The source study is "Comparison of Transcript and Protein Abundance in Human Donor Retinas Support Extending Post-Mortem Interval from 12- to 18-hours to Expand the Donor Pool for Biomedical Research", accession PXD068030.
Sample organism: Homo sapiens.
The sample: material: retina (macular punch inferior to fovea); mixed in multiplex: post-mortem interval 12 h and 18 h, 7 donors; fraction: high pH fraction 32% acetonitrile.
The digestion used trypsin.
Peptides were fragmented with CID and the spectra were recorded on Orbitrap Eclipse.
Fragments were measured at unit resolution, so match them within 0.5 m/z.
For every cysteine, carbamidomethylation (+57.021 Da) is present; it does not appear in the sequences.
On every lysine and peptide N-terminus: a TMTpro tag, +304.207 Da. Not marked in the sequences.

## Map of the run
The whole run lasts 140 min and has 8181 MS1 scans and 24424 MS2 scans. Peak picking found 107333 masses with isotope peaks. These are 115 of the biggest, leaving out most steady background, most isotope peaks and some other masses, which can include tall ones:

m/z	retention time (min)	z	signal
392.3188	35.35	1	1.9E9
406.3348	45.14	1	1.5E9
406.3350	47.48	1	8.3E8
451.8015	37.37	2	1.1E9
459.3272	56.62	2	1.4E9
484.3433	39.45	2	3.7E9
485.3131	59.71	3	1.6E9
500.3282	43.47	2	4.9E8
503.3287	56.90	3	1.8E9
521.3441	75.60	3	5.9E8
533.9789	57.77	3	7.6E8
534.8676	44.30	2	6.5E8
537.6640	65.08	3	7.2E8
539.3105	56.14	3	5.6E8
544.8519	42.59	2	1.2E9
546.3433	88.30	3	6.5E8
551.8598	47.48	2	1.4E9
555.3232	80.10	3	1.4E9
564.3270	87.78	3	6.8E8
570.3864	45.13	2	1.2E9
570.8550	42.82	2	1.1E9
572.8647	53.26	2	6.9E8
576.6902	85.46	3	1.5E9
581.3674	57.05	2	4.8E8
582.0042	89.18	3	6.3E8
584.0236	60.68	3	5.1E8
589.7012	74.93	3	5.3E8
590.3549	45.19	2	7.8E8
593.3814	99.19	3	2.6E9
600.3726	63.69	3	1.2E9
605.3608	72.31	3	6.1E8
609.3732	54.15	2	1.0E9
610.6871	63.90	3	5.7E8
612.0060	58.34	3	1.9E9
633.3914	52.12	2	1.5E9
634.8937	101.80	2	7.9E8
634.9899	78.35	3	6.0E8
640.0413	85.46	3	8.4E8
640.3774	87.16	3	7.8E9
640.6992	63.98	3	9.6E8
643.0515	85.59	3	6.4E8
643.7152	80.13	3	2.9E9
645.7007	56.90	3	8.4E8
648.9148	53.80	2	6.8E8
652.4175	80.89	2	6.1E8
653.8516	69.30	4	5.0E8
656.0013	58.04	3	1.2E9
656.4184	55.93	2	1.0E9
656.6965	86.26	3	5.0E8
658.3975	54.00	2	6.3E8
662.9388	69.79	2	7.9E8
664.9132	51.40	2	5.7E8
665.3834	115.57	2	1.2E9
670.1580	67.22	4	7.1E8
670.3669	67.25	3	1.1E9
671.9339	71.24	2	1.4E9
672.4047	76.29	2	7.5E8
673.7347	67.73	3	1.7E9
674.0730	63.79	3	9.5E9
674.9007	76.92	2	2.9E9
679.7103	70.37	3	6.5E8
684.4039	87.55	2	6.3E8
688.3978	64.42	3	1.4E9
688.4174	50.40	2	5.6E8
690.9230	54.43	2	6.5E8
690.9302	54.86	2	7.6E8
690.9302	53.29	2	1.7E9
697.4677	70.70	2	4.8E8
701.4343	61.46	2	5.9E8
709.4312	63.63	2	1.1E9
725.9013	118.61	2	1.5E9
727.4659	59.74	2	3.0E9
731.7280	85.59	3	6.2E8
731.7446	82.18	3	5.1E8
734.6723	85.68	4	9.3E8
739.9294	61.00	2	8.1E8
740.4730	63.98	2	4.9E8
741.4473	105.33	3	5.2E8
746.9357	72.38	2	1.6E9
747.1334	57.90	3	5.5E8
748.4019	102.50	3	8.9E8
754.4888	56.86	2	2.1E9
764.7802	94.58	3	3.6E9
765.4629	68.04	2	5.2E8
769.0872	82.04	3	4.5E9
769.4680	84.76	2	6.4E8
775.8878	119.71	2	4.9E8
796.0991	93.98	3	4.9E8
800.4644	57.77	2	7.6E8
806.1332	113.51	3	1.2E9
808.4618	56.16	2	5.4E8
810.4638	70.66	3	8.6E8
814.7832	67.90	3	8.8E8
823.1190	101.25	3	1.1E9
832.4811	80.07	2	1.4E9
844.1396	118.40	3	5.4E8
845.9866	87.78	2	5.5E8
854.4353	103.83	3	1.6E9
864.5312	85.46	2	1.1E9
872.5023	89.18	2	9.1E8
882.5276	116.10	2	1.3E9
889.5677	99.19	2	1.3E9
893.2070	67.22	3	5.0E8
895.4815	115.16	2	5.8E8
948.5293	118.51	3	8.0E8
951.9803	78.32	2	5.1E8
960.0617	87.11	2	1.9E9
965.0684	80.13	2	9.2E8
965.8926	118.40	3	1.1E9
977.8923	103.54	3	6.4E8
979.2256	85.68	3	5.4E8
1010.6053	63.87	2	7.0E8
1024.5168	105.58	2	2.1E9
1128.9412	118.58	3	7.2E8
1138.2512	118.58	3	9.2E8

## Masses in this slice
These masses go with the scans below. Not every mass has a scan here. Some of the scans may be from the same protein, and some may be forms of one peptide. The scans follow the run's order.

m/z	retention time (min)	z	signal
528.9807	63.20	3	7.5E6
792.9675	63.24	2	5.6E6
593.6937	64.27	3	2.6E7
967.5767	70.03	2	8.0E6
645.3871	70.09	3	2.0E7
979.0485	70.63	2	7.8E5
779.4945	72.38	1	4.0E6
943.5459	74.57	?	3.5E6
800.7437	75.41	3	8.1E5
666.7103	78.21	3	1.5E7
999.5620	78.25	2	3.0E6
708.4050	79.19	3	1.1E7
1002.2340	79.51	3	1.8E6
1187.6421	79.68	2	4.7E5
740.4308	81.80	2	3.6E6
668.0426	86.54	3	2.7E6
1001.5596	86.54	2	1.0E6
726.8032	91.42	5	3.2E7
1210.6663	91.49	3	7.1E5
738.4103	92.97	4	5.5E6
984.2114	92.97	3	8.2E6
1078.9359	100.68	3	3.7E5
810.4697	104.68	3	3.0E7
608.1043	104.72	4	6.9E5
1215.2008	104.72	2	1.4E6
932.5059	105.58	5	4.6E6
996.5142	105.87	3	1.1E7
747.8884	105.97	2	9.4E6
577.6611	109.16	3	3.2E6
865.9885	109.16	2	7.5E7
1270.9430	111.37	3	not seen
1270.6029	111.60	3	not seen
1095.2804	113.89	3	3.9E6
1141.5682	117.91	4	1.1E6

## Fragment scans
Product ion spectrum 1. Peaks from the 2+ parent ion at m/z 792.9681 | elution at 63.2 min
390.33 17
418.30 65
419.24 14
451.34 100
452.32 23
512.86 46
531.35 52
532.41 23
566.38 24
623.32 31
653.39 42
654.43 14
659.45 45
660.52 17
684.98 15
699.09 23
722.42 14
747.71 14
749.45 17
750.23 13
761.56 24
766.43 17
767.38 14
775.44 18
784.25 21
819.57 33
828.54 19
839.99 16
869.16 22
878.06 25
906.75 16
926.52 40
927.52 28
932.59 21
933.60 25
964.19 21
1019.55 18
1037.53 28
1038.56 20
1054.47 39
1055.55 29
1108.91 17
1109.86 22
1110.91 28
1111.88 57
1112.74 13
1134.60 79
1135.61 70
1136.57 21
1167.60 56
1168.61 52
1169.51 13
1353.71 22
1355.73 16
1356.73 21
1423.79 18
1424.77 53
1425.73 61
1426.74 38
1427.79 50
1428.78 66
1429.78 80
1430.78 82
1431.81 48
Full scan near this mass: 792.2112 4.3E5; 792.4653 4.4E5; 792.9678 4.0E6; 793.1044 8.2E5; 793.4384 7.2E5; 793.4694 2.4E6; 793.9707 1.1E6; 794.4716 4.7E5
First choice: LIQCLSDK
ID confidence: 0.99
Peak assignments: a1 (390.33) | b1 (418.30) | b1 iso1 (419.24) | y1 (451.34) | y1 iso1 (452.32) | b2 (531.35) | b2 iso1 (532.41) | y2 (566.38) | y3 (653.39) | y3 iso1 (654.43) | b3 (659.45) | b3 iso1 (660.52) | y4-NH3 (749.45) | y4 (766.43) | parent-H2O^2 (784.25) | b4 (819.57) | y5 (926.52) | y5 iso1 (927.52) | b5 (932.59) | b6 (1019.55) | y6-NH3 (1037.53) | y6-NH3 iso1 (1038.56) | y6 (1054.47) | y6 iso1 (1055.55) | b7 (1134.60) | b7 iso1 (1135.61) | y7 (1167.60) | y7 iso1 (1168.61)

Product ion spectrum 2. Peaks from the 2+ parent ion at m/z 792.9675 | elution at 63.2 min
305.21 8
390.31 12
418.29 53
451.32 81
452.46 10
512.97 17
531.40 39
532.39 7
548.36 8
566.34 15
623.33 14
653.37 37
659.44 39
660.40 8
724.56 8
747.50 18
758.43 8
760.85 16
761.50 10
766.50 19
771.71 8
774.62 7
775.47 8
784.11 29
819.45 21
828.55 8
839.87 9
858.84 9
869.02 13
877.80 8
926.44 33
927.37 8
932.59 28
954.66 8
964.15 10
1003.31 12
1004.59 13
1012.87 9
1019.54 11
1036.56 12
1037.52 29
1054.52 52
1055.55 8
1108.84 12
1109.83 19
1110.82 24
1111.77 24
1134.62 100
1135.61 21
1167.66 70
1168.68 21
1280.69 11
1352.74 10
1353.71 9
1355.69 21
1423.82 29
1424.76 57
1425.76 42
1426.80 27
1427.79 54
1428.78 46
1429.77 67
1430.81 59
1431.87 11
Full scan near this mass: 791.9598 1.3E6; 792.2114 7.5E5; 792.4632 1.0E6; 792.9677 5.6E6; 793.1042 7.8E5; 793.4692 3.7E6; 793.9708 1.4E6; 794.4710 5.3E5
Same precursor as scan 1 and at about the same time. Recurring here: scan 1's b7, y1, y2, y3, y4, y5, y6 and y7.
First choice: LIQCLSDK
ID confidence: 0.99
Peak assignments: a1 (390.31) | b1 (418.29) | y1 (451.32) | y1 iso1 (452.46) | b2 (531.40) | b2 iso1 (532.39) | y2-H2O (548.36) | y2 (566.34) | y3 (653.37) | b3 (659.44) | b3 iso1 (660.40) | y4 (766.50) | parent-H2O^2 (784.11) | b4 (819.45) | y5 (926.44) | y5 iso1 (927.37) | b5 (932.59) | b6 (1019.54) | y6-H2O (1036.56) | y6-NH3 (1037.52) | y6 (1054.52) | y6 iso1 (1055.55) | b7 (1134.62) | b7 iso1 (1135.61) | y7 (1167.66) | y7 iso1 (1168.68)

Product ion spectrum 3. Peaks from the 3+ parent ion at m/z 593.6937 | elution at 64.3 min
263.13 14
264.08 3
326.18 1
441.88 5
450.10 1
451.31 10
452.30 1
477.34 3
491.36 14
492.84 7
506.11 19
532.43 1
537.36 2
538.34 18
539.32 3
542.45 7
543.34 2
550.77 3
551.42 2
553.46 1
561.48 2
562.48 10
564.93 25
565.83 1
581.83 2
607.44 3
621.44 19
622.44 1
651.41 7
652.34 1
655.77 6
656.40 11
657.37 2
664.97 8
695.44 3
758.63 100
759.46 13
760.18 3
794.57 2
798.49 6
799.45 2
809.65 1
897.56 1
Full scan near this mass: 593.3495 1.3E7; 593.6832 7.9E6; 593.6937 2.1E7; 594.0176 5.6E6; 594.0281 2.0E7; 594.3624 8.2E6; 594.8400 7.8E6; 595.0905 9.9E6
First choice: THLPEVFLSK
ID confidence: 0.99
Peak assignments: b2-H2O^2 (263.13) | b5^2 (441.88) | y1 (451.31) | y1 iso1 (452.30) | b6^2 (491.36) | y2 (538.34) | y2 iso1 (539.32) | b2 (543.34) | y7^2 (562.48) | b7^2 (564.93) | b8^2 (621.44) | y3 (651.41) | y3 iso1 (652.34) | b3 (656.40) | b3 iso1 (657.37) | b9^2 (664.97) | y4 (798.49) | y4 iso1 (799.45) | y5 (897.56)

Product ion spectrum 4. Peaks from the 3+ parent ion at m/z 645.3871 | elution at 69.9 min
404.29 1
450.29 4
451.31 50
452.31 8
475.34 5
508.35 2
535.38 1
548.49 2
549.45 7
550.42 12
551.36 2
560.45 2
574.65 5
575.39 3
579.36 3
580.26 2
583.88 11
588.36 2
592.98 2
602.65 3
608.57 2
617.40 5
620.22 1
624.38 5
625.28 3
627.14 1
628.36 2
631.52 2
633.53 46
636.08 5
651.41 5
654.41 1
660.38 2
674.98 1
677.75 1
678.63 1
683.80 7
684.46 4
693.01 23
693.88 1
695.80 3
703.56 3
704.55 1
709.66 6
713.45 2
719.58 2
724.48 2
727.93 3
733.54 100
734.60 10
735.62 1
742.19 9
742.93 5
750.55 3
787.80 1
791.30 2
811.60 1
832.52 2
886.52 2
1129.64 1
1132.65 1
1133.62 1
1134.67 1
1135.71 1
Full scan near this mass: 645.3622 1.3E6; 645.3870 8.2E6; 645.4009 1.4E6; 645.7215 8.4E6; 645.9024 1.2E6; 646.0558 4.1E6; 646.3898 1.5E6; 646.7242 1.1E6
First choice: YTVTLGGTSVTVK
ID confidence: 0.99
Peak assignments: y1 (451.31) | y1 iso1 (452.31) | b8^2 (549.45) | y2 (550.42) | y3 (651.41) | b11^2 (693.01) | b12-H2O^2 or y4-NH3 (733.54) | b12^2 (742.19) | y4 (750.55)

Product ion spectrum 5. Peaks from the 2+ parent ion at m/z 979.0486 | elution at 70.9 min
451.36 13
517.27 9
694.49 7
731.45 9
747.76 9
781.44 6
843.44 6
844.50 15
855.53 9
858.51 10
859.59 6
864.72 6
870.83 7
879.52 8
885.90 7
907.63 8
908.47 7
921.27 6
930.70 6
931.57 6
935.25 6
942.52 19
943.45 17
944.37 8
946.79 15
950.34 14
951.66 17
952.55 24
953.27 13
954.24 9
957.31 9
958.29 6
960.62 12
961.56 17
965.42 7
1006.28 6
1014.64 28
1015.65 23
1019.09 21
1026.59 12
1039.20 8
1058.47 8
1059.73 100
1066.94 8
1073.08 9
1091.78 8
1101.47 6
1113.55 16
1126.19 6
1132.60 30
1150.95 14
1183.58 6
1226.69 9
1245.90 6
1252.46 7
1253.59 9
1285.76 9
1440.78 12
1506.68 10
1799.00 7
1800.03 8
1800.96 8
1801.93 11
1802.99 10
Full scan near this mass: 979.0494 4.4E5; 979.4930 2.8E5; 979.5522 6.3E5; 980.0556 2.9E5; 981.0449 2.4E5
First choice: PDTLLSGSTSGWK
ID confidence: 0.99
Peak assignments: y1 (451.36) | b2 (517.27) | y3 (694.49) | b4 (731.45) | y4 (781.44) | b5 (844.50) | b6 (931.57) | y6-NH3 (952.55) | y7 (1026.59) | y8 (1113.55) | y9 (1226.69) | y11 (1440.78) | b12 (1506.68)

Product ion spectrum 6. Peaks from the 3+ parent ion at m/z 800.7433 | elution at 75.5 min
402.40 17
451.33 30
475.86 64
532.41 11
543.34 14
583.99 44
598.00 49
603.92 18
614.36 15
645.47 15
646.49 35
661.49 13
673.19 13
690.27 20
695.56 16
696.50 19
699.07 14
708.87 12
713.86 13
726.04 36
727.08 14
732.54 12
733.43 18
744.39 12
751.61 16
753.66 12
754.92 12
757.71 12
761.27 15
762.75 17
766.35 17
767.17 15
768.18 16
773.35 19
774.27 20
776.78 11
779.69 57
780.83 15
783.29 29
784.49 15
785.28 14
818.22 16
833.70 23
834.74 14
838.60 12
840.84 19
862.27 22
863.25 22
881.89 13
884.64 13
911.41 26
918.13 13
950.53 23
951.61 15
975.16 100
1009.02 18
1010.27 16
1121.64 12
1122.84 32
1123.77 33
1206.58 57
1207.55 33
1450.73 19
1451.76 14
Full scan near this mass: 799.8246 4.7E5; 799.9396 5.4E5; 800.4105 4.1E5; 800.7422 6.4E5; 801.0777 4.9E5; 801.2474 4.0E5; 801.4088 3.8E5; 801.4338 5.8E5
First choice: THFLM[+15.9949]PFPVNYVGECIR
ID confidence: 0.60
Peak assignments: b4^2 (402.40) | b5^2 (475.86) | b2 (543.34) | b7^2 (598.00) | y10^2 (603.92) | b8^2 (646.49) | b3 (690.27) | y12^2 (726.04) | y6 (733.43) | b5 (950.53) | b5 iso1 (951.61) | y8 (1010.27) | y10 (1206.58) | y10 iso1 (1207.55) | y12 (1450.73) | y12 iso1 (1451.76)

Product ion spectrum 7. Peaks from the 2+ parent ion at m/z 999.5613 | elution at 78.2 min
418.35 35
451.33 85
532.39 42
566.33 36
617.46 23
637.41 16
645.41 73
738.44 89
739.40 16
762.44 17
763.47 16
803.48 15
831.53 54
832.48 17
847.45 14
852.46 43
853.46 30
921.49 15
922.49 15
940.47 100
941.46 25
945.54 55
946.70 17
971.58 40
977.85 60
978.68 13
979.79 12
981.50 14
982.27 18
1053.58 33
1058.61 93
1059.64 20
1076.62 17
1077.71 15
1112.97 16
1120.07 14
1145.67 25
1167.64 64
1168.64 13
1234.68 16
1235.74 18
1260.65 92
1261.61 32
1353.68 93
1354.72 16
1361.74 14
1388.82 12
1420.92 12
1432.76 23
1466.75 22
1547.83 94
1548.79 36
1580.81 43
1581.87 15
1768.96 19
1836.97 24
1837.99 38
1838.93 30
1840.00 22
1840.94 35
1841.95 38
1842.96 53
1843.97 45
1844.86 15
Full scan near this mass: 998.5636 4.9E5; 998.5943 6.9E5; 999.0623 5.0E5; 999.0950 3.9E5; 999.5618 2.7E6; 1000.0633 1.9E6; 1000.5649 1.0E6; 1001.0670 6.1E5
First choice: LNIWNISDTADK
ID confidence: 0.99
Peak assignments: b1 (418.35) | y1 (451.33) | b2 (532.39) | y2 (566.33) | a3 (617.46) | y3 (637.41) | b3 (645.41) | y4 (738.44) | y4 iso1 (739.40) | a4 (803.48) | b4 (831.53) | b4 iso1 (832.48) | y5 (853.46) | y6 (940.47) | y6 iso1 (941.46) | b5 (945.54) | b5 iso1 (946.70) | y7 (1053.58) | b6 (1058.61) | b6 iso1 (1059.64) | b7 (1145.67) | y8 (1167.64) | y8 iso1 (1168.64) | b8 (1260.65) | b8 iso1 (1261.61) | y9 (1353.68) | y9 iso1 (1354.72) | b9 (1361.74) | b10 (1432.76) | y10 (1466.75) | b11 (1547.83) | b11 iso1 (1548.79) | y11 (1580.81) | y11 iso1 (1581.87)

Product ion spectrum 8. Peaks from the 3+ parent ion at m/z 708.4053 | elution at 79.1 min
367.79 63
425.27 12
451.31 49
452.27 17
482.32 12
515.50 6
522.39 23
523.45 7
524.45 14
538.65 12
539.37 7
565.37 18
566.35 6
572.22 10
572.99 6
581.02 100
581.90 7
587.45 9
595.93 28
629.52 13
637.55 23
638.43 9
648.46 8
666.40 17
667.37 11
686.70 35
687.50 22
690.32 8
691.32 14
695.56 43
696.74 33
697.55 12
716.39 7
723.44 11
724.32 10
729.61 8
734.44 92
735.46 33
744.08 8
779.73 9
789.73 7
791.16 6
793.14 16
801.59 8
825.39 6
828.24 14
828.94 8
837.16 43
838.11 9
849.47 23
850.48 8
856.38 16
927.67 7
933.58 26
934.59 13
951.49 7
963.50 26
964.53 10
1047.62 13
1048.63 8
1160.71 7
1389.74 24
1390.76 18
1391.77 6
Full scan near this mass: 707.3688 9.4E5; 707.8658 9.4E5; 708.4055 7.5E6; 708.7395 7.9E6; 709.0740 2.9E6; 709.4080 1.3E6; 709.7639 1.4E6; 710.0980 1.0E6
First choice: FLTGPLNLNDPDAK
ID confidence: 0.99
Peak assignments: y4^2 (367.79) | y5^2 (425.27) | y1 (451.31) | y6^2 (482.32) | b7-H2O^2 (515.50) | y2 (522.39) | y2 iso1 (523.45) | b7^2 (524.45) | y7^2 (538.65) | b2 (565.37) | b2 iso1 (566.35) | b8^2 (581.02) | y8^2 (595.93) | b3-H2O (648.46) | b3 (666.40) | b10-H2O^2 (686.70) | b10^2 (695.56) | y4-H2O (716.39) | b4 (723.44) | y11^2 (729.61) | y4 (734.44) | y4 iso1 (735.46) | b11^2 (744.08) | y12^2 (779.73) | b12^2 (801.59) | b13^2 (837.16) | y5 (849.47) | y5 iso1 (850.48) | b6 (933.58) | b6 iso1 (934.59) | y6 (963.50) | y6 iso1 (964.53) | b7 (1047.62) | b7 iso1 (1048.63) | b8 (1160.71) | b10 (1389.74) | b10 iso1 (1390.76)

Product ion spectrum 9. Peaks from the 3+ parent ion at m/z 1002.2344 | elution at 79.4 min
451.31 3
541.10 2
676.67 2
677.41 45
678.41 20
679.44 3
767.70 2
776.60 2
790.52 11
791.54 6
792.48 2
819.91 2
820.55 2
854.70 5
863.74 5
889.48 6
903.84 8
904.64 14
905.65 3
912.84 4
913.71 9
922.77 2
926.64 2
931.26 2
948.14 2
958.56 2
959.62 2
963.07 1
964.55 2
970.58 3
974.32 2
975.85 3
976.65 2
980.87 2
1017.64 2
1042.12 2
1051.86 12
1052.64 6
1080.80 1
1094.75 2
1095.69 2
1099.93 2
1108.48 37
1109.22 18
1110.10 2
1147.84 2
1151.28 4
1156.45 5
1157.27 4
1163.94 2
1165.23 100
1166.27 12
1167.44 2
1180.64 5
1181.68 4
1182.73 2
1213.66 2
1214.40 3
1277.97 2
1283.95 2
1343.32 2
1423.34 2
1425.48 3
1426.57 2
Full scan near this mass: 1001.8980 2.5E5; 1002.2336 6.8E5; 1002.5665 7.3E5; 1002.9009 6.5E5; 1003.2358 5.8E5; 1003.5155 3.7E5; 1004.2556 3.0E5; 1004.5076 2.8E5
First choice: unknown

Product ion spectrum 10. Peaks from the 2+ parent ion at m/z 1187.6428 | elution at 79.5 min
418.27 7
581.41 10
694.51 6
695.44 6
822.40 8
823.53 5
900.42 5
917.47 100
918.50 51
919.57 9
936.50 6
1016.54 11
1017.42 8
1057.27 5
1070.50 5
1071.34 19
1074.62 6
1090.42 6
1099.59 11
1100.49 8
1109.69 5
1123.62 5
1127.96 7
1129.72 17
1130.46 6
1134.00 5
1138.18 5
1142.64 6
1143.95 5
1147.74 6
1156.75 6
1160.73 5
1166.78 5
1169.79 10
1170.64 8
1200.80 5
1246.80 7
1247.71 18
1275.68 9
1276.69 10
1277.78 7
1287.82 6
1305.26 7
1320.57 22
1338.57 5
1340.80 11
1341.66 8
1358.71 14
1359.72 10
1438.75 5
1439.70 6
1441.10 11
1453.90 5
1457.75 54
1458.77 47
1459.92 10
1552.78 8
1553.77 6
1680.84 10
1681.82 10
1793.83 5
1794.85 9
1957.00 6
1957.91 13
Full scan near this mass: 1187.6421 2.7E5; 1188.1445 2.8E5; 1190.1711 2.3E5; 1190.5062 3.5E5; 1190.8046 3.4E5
First choice: LYIQNYTSAVPGTCLTIR
ID confidence: 0.99
Peak assignments: b1 (418.27) | b2 (581.41) | b3 (694.51) | b4 (822.40) | b4 iso1 (823.53) | y8-NH3 (900.42) | y8 (917.47) | y8 iso1 (918.50) | b5 (936.50) | y9 (1016.54) | y9 iso1 (1017.42) | y10-NH3 (1070.50) | b6 (1099.59) | b6 iso1 (1100.49) | y11-H2O (1156.75) | b7 (1200.80) | y12 (1275.68) | b8 (1287.82) | b9-H2O (1340.80) | b9 (1358.71) | b9 iso1 (1359.72) | y13 (1438.75) | b10-H2O (1439.70) | b10 (1457.75) | b10 iso1 (1458.77) | y14 (1552.78) | y14 iso1 (1553.77) | y15 (1680.84) | y15 iso1 (1681.82) | y16 (1793.83) | y17 (1957.00)

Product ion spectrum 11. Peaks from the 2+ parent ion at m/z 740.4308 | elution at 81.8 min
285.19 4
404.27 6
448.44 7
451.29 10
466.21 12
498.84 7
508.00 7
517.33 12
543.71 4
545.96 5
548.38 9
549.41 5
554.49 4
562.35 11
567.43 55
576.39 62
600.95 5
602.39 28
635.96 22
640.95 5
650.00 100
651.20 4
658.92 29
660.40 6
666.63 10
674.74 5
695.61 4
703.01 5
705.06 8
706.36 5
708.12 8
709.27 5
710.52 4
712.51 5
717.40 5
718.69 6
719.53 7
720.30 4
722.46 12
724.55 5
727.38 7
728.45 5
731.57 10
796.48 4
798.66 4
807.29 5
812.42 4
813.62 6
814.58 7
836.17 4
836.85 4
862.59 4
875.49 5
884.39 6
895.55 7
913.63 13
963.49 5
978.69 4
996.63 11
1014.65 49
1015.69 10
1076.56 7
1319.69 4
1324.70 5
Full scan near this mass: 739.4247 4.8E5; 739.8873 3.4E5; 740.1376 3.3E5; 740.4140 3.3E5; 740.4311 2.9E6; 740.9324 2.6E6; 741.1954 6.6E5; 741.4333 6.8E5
First choice: VLPLSVTHFY
ID confidence: 0.99
Peak assignments: b1 (404.27) | y3 (466.21) | b2 (517.33) | y4 (567.43) | b8^2 (576.39) | b9^2 (650.00) | b4 (727.38) | parent-H2O^2 (731.57) | b5-H2O (796.48) | b5 (814.58) | b6-H2O (895.55) | b6 (913.63) | y8 (963.49) | b7-H2O (996.63) | b7 (1014.65) | b7 iso1 (1015.69) | y9 (1076.56)

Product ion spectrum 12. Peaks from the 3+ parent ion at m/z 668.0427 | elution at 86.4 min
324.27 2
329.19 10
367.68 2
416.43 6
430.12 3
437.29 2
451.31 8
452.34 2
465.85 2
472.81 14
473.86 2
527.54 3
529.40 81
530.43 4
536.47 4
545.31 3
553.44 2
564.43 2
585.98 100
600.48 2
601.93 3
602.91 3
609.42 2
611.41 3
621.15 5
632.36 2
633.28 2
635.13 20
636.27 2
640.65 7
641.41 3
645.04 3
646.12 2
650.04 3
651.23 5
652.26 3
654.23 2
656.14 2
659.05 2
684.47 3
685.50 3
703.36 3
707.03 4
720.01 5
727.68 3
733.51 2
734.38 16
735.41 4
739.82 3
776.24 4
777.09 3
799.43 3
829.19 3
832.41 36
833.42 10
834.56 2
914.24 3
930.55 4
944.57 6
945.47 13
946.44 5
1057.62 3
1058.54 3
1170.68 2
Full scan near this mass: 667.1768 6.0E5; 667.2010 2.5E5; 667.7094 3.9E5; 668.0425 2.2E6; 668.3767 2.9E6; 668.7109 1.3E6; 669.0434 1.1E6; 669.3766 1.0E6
First choice: MANIPLLLYPQDGPR
ID confidence: 0.99
Peak assignments: y3 (329.19) | b6^2 (472.81) | b7^2 (529.40) | b8^2 (585.98) | y11^2 (635.13) | b4 (734.38) | b4 iso1 (735.41) | y7 (832.41) | y7 iso1 (833.42) | b6 (944.57) | y8 (945.47) | y8 iso1 (946.44) | b7 (1057.62) | b8 (1170.68)

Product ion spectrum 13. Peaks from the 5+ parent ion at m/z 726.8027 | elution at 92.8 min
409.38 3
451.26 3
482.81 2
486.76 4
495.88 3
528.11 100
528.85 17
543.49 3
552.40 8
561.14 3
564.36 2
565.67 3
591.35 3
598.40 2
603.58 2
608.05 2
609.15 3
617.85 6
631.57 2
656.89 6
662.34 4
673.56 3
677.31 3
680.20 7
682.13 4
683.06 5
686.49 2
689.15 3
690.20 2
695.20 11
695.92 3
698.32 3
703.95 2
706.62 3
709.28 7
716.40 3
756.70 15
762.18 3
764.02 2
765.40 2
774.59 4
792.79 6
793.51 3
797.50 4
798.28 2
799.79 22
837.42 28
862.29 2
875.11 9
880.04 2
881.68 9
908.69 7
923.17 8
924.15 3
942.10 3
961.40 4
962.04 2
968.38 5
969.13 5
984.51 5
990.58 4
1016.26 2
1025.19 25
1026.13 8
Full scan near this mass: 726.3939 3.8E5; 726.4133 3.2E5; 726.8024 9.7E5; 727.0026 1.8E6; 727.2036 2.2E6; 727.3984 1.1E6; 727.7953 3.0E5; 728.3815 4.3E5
First choice: DGNASGTTLLEALDCILPPTRPTDKPLR
ID confidence: 0.99
Peak assignments: b3 (591.35) | b4 (662.34) | y15^3 (695.20) | y17^3 (756.70) | y18^3 (799.79) | y19^3 (837.42) | y20^3 (875.11) | b17^2 (1025.19)

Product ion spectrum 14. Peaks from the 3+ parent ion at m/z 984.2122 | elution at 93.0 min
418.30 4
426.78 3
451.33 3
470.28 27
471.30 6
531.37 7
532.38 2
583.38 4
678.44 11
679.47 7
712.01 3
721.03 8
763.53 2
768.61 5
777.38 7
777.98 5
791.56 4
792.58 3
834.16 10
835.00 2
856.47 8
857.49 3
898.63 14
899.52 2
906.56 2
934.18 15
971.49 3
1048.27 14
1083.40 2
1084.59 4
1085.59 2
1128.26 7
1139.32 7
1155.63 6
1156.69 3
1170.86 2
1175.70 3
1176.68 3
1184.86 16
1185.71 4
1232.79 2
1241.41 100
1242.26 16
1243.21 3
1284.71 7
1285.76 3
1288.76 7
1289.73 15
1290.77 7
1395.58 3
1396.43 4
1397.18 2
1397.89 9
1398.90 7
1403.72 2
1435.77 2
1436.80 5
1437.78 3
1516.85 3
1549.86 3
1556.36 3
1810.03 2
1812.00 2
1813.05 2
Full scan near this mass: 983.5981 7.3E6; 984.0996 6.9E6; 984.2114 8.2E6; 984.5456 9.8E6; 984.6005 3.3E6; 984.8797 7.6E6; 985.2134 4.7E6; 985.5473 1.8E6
First choice: KDGNASGTTLLEALDCILPPTR
ID confidence: 0.99
Peak assignments: b2^2 (426.78) | y4 (470.28) | y4 iso1 (471.30) | y5 (583.38) | y6-H2O (678.44) | b9^2 (721.03) | b11^2 (834.16) | y7 (856.47) | y7 iso1 (857.49) | b12^2 (898.63) | b13^2 (934.18) | y8 (971.49) | b15^2 (1048.27) | y9 (1084.59) | y9 iso1 (1085.59) | b16^2 (1128.26) | y10 (1155.63) | y10 iso1 (1156.69) | b17-H2O^2 (1175.70) | b17^2 (1184.86) | b18^2 (1241.41) | y11 (1284.71) | y11 iso1 (1285.76) | b19^2 (1289.73) | y12 (1397.89) | y12 iso1 (1398.90)

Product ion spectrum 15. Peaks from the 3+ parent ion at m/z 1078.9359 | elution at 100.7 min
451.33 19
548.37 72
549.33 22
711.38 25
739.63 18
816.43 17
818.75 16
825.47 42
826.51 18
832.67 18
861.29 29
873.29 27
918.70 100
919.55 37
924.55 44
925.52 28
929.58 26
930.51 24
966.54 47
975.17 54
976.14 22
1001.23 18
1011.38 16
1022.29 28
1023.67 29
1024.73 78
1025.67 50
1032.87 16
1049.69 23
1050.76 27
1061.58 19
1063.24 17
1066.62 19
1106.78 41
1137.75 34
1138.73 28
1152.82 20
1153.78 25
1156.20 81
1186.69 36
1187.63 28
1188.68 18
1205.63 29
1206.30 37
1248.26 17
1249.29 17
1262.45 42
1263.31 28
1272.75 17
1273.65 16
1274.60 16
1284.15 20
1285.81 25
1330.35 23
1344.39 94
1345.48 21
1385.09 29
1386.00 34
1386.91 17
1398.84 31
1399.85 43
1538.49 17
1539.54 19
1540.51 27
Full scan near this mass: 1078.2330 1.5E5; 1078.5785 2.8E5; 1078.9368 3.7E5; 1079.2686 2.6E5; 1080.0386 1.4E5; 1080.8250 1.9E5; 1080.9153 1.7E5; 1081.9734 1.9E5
First choice: no confident match

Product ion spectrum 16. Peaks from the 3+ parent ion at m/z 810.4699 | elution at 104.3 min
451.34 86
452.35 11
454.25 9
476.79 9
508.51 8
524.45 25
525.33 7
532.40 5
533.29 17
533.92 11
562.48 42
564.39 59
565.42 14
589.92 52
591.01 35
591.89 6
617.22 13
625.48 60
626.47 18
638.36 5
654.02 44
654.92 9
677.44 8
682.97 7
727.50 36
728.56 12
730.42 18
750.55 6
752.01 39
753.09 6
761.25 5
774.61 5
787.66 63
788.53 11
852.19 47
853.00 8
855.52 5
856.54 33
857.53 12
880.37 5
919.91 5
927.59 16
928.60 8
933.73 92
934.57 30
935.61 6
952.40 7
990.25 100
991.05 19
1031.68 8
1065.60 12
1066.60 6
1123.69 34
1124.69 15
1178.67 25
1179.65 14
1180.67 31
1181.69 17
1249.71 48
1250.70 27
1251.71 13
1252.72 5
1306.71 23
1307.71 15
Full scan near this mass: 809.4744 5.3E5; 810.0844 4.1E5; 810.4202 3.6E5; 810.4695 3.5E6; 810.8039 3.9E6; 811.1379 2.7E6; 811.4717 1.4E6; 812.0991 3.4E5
First choice: VQAFDSLLAGPVAEYLK
ID confidence: 0.99
Peak assignments: y1 (451.34) | y1 iso1 (452.35) | b6^2 (476.79) | b2 (532.40) | b7^2 (533.29) | y7^2 (562.48) | y2 (564.39) | y2 iso1 (565.42) | b8^2 (589.92) | b9^2 (625.48) | b10^2 (654.02) | y10^2 (682.97) | y3 (727.50) | y3 iso1 (728.56) | y11-H2O^2 (730.42) | b4 (750.55) | b12^2 (752.01) | b13^2 (787.66) | b14^2 (852.19) | y4 (856.54) | y4 iso1 (857.53) | y5 (927.59) | y5 iso1 (928.60) | b15^2 (933.73) | b6 (952.40) | b16^2 (990.25) | b7 (1065.60) | b7 iso1 (1066.60) | y7 (1123.69) | y7 iso1 (1124.69) | b8 (1178.67) | b8 iso1 (1179.65) | y8 (1180.67) | y8 iso1 (1181.69) | b9 (1249.71) | b9 iso1 (1250.70) | b10 (1306.71) | b10 iso1 (1307.71)

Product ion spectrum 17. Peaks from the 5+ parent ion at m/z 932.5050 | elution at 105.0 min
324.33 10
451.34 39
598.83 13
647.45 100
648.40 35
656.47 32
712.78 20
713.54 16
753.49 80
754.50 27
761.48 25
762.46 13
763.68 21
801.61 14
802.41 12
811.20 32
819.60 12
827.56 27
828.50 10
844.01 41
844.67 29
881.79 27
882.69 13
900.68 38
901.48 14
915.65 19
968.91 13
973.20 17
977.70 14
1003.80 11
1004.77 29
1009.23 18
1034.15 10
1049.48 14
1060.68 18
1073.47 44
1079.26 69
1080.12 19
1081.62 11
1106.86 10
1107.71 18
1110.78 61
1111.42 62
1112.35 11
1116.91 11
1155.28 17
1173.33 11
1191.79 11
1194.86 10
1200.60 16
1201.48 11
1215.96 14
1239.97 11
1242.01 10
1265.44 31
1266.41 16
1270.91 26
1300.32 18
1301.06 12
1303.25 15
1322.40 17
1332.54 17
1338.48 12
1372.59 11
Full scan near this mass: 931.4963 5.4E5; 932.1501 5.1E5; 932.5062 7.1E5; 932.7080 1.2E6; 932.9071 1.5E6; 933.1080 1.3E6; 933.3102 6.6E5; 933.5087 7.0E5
First choice: STFLPPLPTSVQNLAHPPEVVLTDFQTLDGSQYNPVK
ID confidence: 0.90
Peak assignments: y3^2 (324.33) | y1 (451.34) | y8^2 (598.83) | y3 (647.45) | y3 iso1 (648.40) | y9^2 (656.47) | b4 (753.49) | b4 iso1 (754.50) | y4 (761.48) | y4 iso1 (762.46) | y11^2 (763.68) | y12^2 (827.56) | b16^2 (1004.77) | y15^2 (1009.23) | b7 (1060.68) | y30^3 (1200.60) | b20^2 (1215.96) | b21^2 (1265.44) | b23^2 (1372.59)

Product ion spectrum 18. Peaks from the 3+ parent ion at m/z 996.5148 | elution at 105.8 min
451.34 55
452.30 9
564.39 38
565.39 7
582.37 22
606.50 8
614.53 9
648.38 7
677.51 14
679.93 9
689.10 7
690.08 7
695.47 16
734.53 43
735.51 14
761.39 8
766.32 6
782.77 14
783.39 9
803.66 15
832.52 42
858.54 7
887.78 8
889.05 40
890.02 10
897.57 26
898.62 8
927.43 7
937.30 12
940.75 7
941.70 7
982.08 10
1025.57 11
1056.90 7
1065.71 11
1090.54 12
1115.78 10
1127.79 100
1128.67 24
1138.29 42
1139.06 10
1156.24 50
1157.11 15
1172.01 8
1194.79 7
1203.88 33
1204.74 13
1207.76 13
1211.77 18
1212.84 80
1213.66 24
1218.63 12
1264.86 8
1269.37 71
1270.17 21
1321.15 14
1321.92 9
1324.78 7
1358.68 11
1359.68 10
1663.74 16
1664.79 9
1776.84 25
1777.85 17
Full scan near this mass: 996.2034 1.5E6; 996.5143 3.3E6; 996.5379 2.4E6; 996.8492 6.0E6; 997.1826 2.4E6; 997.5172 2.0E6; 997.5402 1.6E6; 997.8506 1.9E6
First choice: YLCDAYQCADVIWQYGLLK
ID confidence: 0.99
Peak assignments: y1 (451.34) | y1 iso1 (452.30) | y2 (564.39) | y2 iso1 (565.39) | y7^2 (606.50) | y3 (677.51) | y4 (734.53) | y4 iso1 (735.51) | b10^2 (782.77) | b11^2 (832.52) | b12^2 (889.05) | y5 (897.57) | y5 iso1 (898.62) | b5 (927.43) | y13-H2O^2 (940.75) | b13^2 (982.08) | y6 (1025.57) | b6 (1090.54) | b15^2 (1127.79) | b16^2 (1156.24) | y7-NH3 (1194.79) | y17^2 or b17-H2O^2 (1203.88) | y7 (1211.77) | b17^2 (1212.84) | b7 (1218.63) | b18^2 (1269.37) | y8 (1324.78) | b11 (1663.74) | b11 iso1 (1664.79) | b12 (1776.84) | b12 iso1 (1777.85)

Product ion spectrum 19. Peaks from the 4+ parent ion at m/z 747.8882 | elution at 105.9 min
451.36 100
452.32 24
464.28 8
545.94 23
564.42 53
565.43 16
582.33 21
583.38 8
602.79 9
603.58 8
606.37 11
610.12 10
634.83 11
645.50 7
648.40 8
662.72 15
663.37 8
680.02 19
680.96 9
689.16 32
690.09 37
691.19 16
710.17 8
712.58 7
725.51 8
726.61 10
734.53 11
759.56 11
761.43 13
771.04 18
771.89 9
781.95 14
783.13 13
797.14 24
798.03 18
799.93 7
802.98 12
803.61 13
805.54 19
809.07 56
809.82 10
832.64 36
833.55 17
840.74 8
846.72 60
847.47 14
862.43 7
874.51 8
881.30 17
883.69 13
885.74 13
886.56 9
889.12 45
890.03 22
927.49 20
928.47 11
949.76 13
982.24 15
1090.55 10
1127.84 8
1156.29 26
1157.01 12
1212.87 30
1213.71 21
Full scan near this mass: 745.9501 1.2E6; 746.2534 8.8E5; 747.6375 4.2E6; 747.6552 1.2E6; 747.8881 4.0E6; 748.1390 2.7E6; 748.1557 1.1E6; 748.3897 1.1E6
First choice: YLCDAYQCADVIWQYGLLK at M+1
ID confidence: 0.98
Peak assignments: y1 (451.36) | y1 iso1 (452.32) | y2 (564.42) | y2 iso1 (565.43) | b8^2 (690.09) | y9^2 (712.58) | b9^2 (725.51) | y4 (734.53) | y11^2 (805.54) | b11^2 (832.64) | y12^2 (885.74) | b12^2 (889.12) | b5 (927.49) | b5 iso1 (928.47) | y13^2 (949.76) | b13^2 (982.24) | b6 (1090.55) | b15^2 (1127.84) | b16^2 (1156.29) | b17^2 (1212.87)

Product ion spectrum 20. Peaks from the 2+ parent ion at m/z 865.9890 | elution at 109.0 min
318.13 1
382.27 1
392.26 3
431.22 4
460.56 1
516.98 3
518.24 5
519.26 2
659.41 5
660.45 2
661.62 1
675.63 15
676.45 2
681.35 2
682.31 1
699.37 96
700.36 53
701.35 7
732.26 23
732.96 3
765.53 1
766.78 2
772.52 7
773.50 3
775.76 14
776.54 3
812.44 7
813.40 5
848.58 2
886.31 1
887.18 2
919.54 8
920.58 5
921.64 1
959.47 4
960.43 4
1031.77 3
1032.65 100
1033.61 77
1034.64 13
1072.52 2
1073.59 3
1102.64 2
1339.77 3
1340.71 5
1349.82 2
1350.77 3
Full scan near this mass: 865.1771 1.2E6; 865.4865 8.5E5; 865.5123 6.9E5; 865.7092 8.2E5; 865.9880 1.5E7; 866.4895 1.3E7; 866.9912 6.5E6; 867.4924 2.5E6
First choice: SPGIIFIPGYLSY
ID confidence: 0.99
Peak assignments: y3 (382.27) | b1 (392.26) | a3 (518.24) | b4 (659.41) | b4 iso1 (660.45) | y6-H2O (681.35) | y6-H2O iso1 (682.31) | y6 (699.37) | y6 iso1 (700.36) | b5 (772.52) | b5 iso1 (773.50) | y7 (812.44) | b6 (919.54) | b6 iso1 (920.58) | y8 (959.47) | b7 (1032.65) | b7 iso1 (1033.61) | y9 (1072.52) | y12 (1339.77) | b10 (1349.82)

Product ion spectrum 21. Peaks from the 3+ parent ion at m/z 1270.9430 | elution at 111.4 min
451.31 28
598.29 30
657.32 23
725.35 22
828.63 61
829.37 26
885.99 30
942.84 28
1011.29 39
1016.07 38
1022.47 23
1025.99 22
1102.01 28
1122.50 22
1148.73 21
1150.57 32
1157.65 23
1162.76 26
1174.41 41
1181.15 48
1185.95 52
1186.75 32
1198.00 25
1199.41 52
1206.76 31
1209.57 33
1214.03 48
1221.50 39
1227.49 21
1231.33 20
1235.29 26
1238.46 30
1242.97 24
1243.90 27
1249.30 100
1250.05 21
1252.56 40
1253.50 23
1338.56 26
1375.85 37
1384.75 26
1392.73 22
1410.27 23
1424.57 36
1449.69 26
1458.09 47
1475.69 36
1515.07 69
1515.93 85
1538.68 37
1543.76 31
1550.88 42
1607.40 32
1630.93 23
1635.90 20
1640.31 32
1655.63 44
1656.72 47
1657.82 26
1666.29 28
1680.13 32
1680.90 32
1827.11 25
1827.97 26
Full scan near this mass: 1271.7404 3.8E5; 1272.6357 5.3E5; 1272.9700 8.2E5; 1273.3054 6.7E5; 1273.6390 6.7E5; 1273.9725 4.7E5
First choice: NLPDMM[+15.9949]QLWSEIFNN[+0.9840]PCFEEEEHFK at M+1
ID confidence: 0.40
Not ruled out: NLPDM[+15.9949]MQLWSEIFNNPCFEEEEHFK at M+2 (0.20); NLPDMM[+15.9949]QLWSEIFNNPCFEEEEHFK at M+2 (0.15)
Peak assignments (first sequence): y1 (451.31) | y2 (598.29) | b9^2 (725.35) | y10^2 (828.63) | y11^2 (885.99) | y12^2 (942.84) | b6 (1022.47) | y6 (1122.50) | b7 (1150.57) | y16^2 (1181.15) | b17^2 (1206.76) | b9 (1449.69) | y23-H2O^2 (1630.93) | y10 (1655.63) | y10 iso1 (1656.72) | b24^2 (1680.13)

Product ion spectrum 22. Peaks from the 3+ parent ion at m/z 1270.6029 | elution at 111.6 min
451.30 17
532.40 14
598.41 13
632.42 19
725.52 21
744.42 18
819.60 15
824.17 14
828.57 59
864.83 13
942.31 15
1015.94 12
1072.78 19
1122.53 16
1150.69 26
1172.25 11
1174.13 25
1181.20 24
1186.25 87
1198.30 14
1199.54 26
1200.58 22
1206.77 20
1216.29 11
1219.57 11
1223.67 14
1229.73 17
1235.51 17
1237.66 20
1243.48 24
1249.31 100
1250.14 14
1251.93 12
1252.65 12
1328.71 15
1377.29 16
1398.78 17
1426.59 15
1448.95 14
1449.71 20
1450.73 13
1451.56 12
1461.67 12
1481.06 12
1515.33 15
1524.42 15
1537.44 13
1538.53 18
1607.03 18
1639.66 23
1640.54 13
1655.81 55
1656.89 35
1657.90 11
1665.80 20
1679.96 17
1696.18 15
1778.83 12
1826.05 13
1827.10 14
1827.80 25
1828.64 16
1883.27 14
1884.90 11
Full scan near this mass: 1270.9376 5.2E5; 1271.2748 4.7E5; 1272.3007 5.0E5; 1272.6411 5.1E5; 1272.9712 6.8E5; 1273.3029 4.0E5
First choice: NLPDMM[+15.9949]QLWSEIFNNPCFEEEEHFK at M+1
ID confidence: 0.35
Not ruled out: NLPDM[+15.9949]MQLWSEIFNN[+0.9840]PCFEEEEHFK (0.25); NLPDMM[+15.9949]QLWSEIFNN[+0.9840]PCFEEEEHFK (0.20)
Peak assignments (first sequence): y1 (451.30) | b2 (532.40) | y2 (598.41) | b9^2 (725.52) | b4 (744.42) | y10^2 (828.57) | y12^2 (942.31) | y13^2 (1015.94) | y14^2 (1072.78) | y6 (1122.53) | b7 (1150.69) | y8 (1398.78) | b9 (1449.71) | b9 iso1 (1450.73) | y23^2 (1639.66) | y10 (1655.81) | y10 iso1 (1656.89) | b11 (1665.80) | b24^2 (1679.96) | y24^2 (1696.18) | b12 (1778.83)

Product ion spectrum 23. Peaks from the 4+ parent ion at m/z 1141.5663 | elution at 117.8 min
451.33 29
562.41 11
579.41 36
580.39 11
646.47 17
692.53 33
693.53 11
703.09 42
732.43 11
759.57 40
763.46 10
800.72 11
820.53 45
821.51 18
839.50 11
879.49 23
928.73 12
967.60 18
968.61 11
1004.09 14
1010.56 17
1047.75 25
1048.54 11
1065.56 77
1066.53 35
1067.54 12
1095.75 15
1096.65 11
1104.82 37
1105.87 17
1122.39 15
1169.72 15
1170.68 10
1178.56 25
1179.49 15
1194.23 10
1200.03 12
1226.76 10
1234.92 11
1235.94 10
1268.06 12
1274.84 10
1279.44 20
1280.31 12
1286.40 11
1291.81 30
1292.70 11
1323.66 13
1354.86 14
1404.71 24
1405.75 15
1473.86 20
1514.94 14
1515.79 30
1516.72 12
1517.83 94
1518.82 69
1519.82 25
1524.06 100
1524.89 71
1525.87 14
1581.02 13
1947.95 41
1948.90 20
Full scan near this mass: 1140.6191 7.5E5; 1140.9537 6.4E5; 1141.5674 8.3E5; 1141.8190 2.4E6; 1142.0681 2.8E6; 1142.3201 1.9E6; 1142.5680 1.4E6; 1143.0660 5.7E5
First choice: GELQM[+15.9949]WPELLPQLCNLLNSEDYNTCEGAFGALQK
ID confidence: 0.99
Peak assignments: y1 (451.33) | y2-NH3 (562.41) | y2 (579.41) | y2 iso1 (580.39) | b8^2 (646.47) | y3 (692.53) | y3 iso1 (693.53) | b9^2 (703.09) | b4 (732.43) | b10^2 (759.57) | y4 (763.46) | y12^2 (800.72) | y5 (820.53) | y5 iso1 (821.51) | b5 (879.49) | b13^2 (928.73) | y6 (967.60) | y6 iso1 (968.61) | y15^2 (1004.09) | y16^2 (1047.75) | b6 (1065.56) | b6 iso1 (1066.53) | y8 (1095.75) | y8 iso1 (1096.65) | y17^2 (1104.82) | b17-H2O^2 (1169.72) | b17^2 (1178.56) | b18-H2O^2 (1226.76) | y20^2 (1274.84) | b19^2 (1279.44) | y21^2 (1354.86) | b9 (1404.71) | b9 iso1 (1405.75) | b22-H2O^2 (1473.86) | y24-H2O^2 (1514.94) | b10 (1517.83) | b10 iso1 (1518.82) | y24^2 (1524.06)

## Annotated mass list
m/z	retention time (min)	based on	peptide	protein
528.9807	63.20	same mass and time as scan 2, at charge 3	LIQCLSDK	TNPO2 (or a close relative)
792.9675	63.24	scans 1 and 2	LIQCLSDK	TNPO2 (or a close relative)
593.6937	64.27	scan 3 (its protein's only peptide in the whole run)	THLPEVFLSK	GC (rests on one peptide)
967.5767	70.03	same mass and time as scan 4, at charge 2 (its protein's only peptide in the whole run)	YTVTLGGTSVTVK	FAM210A (rests on one peptide)
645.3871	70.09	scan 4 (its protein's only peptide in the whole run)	YTVTLGGTSVTVK	FAM210A (rests on one peptide)
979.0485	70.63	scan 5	PDTLLSGSTSGWK	DHRS11
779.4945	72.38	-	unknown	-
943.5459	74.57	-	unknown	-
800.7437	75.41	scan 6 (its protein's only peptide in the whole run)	THFLM[+15.9949]PFPVNYVGECIR (uncertain)	PITRM1, if the peptide is right (rests on one peptide)
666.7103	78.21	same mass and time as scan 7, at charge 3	LNIWNISDTADK	WDR7
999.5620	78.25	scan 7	LNIWNISDTADK	WDR7
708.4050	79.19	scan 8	FLTGPLNLNDPDAK	CCZ1
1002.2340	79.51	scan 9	unknown	-
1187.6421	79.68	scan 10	LYIQNYTSAVPGTCLTIR	SNX27
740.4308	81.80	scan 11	VLPLSVTHFY	DHRS11
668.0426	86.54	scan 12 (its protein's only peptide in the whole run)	MANIPLLLYPQDGPR	PSAP (rests on one peptide)
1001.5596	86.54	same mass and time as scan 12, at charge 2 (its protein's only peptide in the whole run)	MANIPLLLYPQDGPR	PSAP (rests on one peptide)
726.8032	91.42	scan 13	DGNASGTTLLEALDCILPPTRPTDKPLR	EEF1A1 (or a close relative)
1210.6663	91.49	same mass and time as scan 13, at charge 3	DGNASGTTLLEALDCILPPTRPTDKPLR	EEF1A1 (or a close relative)
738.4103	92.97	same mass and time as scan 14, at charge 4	KDGNASGTTLLEALDCILPPTR	EEF1A1 (or a close relative)
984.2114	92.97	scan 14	KDGNASGTTLLEALDCILPPTR	EEF1A1 (or a close relative)
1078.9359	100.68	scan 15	unknown	-
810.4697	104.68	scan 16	VQAFDSLLAGPVAEYLK	CAP1
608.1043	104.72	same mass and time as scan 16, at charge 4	VQAFDSLLAGPVAEYLK	CAP1
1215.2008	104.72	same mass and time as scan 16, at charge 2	VQAFDSLLAGPVAEYLK	CAP1
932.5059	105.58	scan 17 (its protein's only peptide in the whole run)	STFLPPLPTSVQNLAHPPEVVLTDFQTLDGSQYNPVK	COASY (rests on one peptide)
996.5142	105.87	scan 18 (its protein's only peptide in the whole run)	YLCDAYQCADVIWQYGLLK	LANCL1 (rests on one peptide)
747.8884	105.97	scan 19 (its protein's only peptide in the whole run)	YLCDAYQCADVIWQYGLLK at M+1	LANCL1 (rests on one peptide)
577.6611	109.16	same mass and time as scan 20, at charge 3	SPGIIFIPGYLSY	ABHD10
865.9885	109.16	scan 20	SPGIIFIPGYLSY	ABHD10
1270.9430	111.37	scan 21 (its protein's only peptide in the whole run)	NLPDMM[+15.9949]QLWSEIFNN[+0.9840]PCFEEEEHFK at M+1 (only a guess)	PITRM1, if the peptide is right (rests on one peptide)
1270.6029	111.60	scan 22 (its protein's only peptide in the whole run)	NLPDMM[+15.9949]QLWSEIFNNPCFEEEEHFK at M+1 (modification uncertain)	PITRM1 (rests on one peptide)
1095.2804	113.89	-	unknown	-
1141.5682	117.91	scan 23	GELQM[+15.9949]WPELLPQLCNLLNSEDYNTCEGAFGALQK	TNPO2

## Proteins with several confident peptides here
- Scans 1, 2 and 23: 2 peptides of Transportin-2 (TNPO2, O14787). These scans cover residues 119-152 and 440-447 of its 897 residues. 1 of the peptides could also come from a close relative.
- Scans 5 and 11: 2 peptides of Dehydrogenase/reductase SDR family member 11 (DHRS11, Q6UWP2). These scans cover residues 103-115 and 157-166 of its 260 residues.
- Scans 13 and 14: 2 peptides of Elongation factor 1-alpha 1 (EEF1A1, P68104). These scans cover residues 219-247 of its 462 residues. Each could also come from a close relative.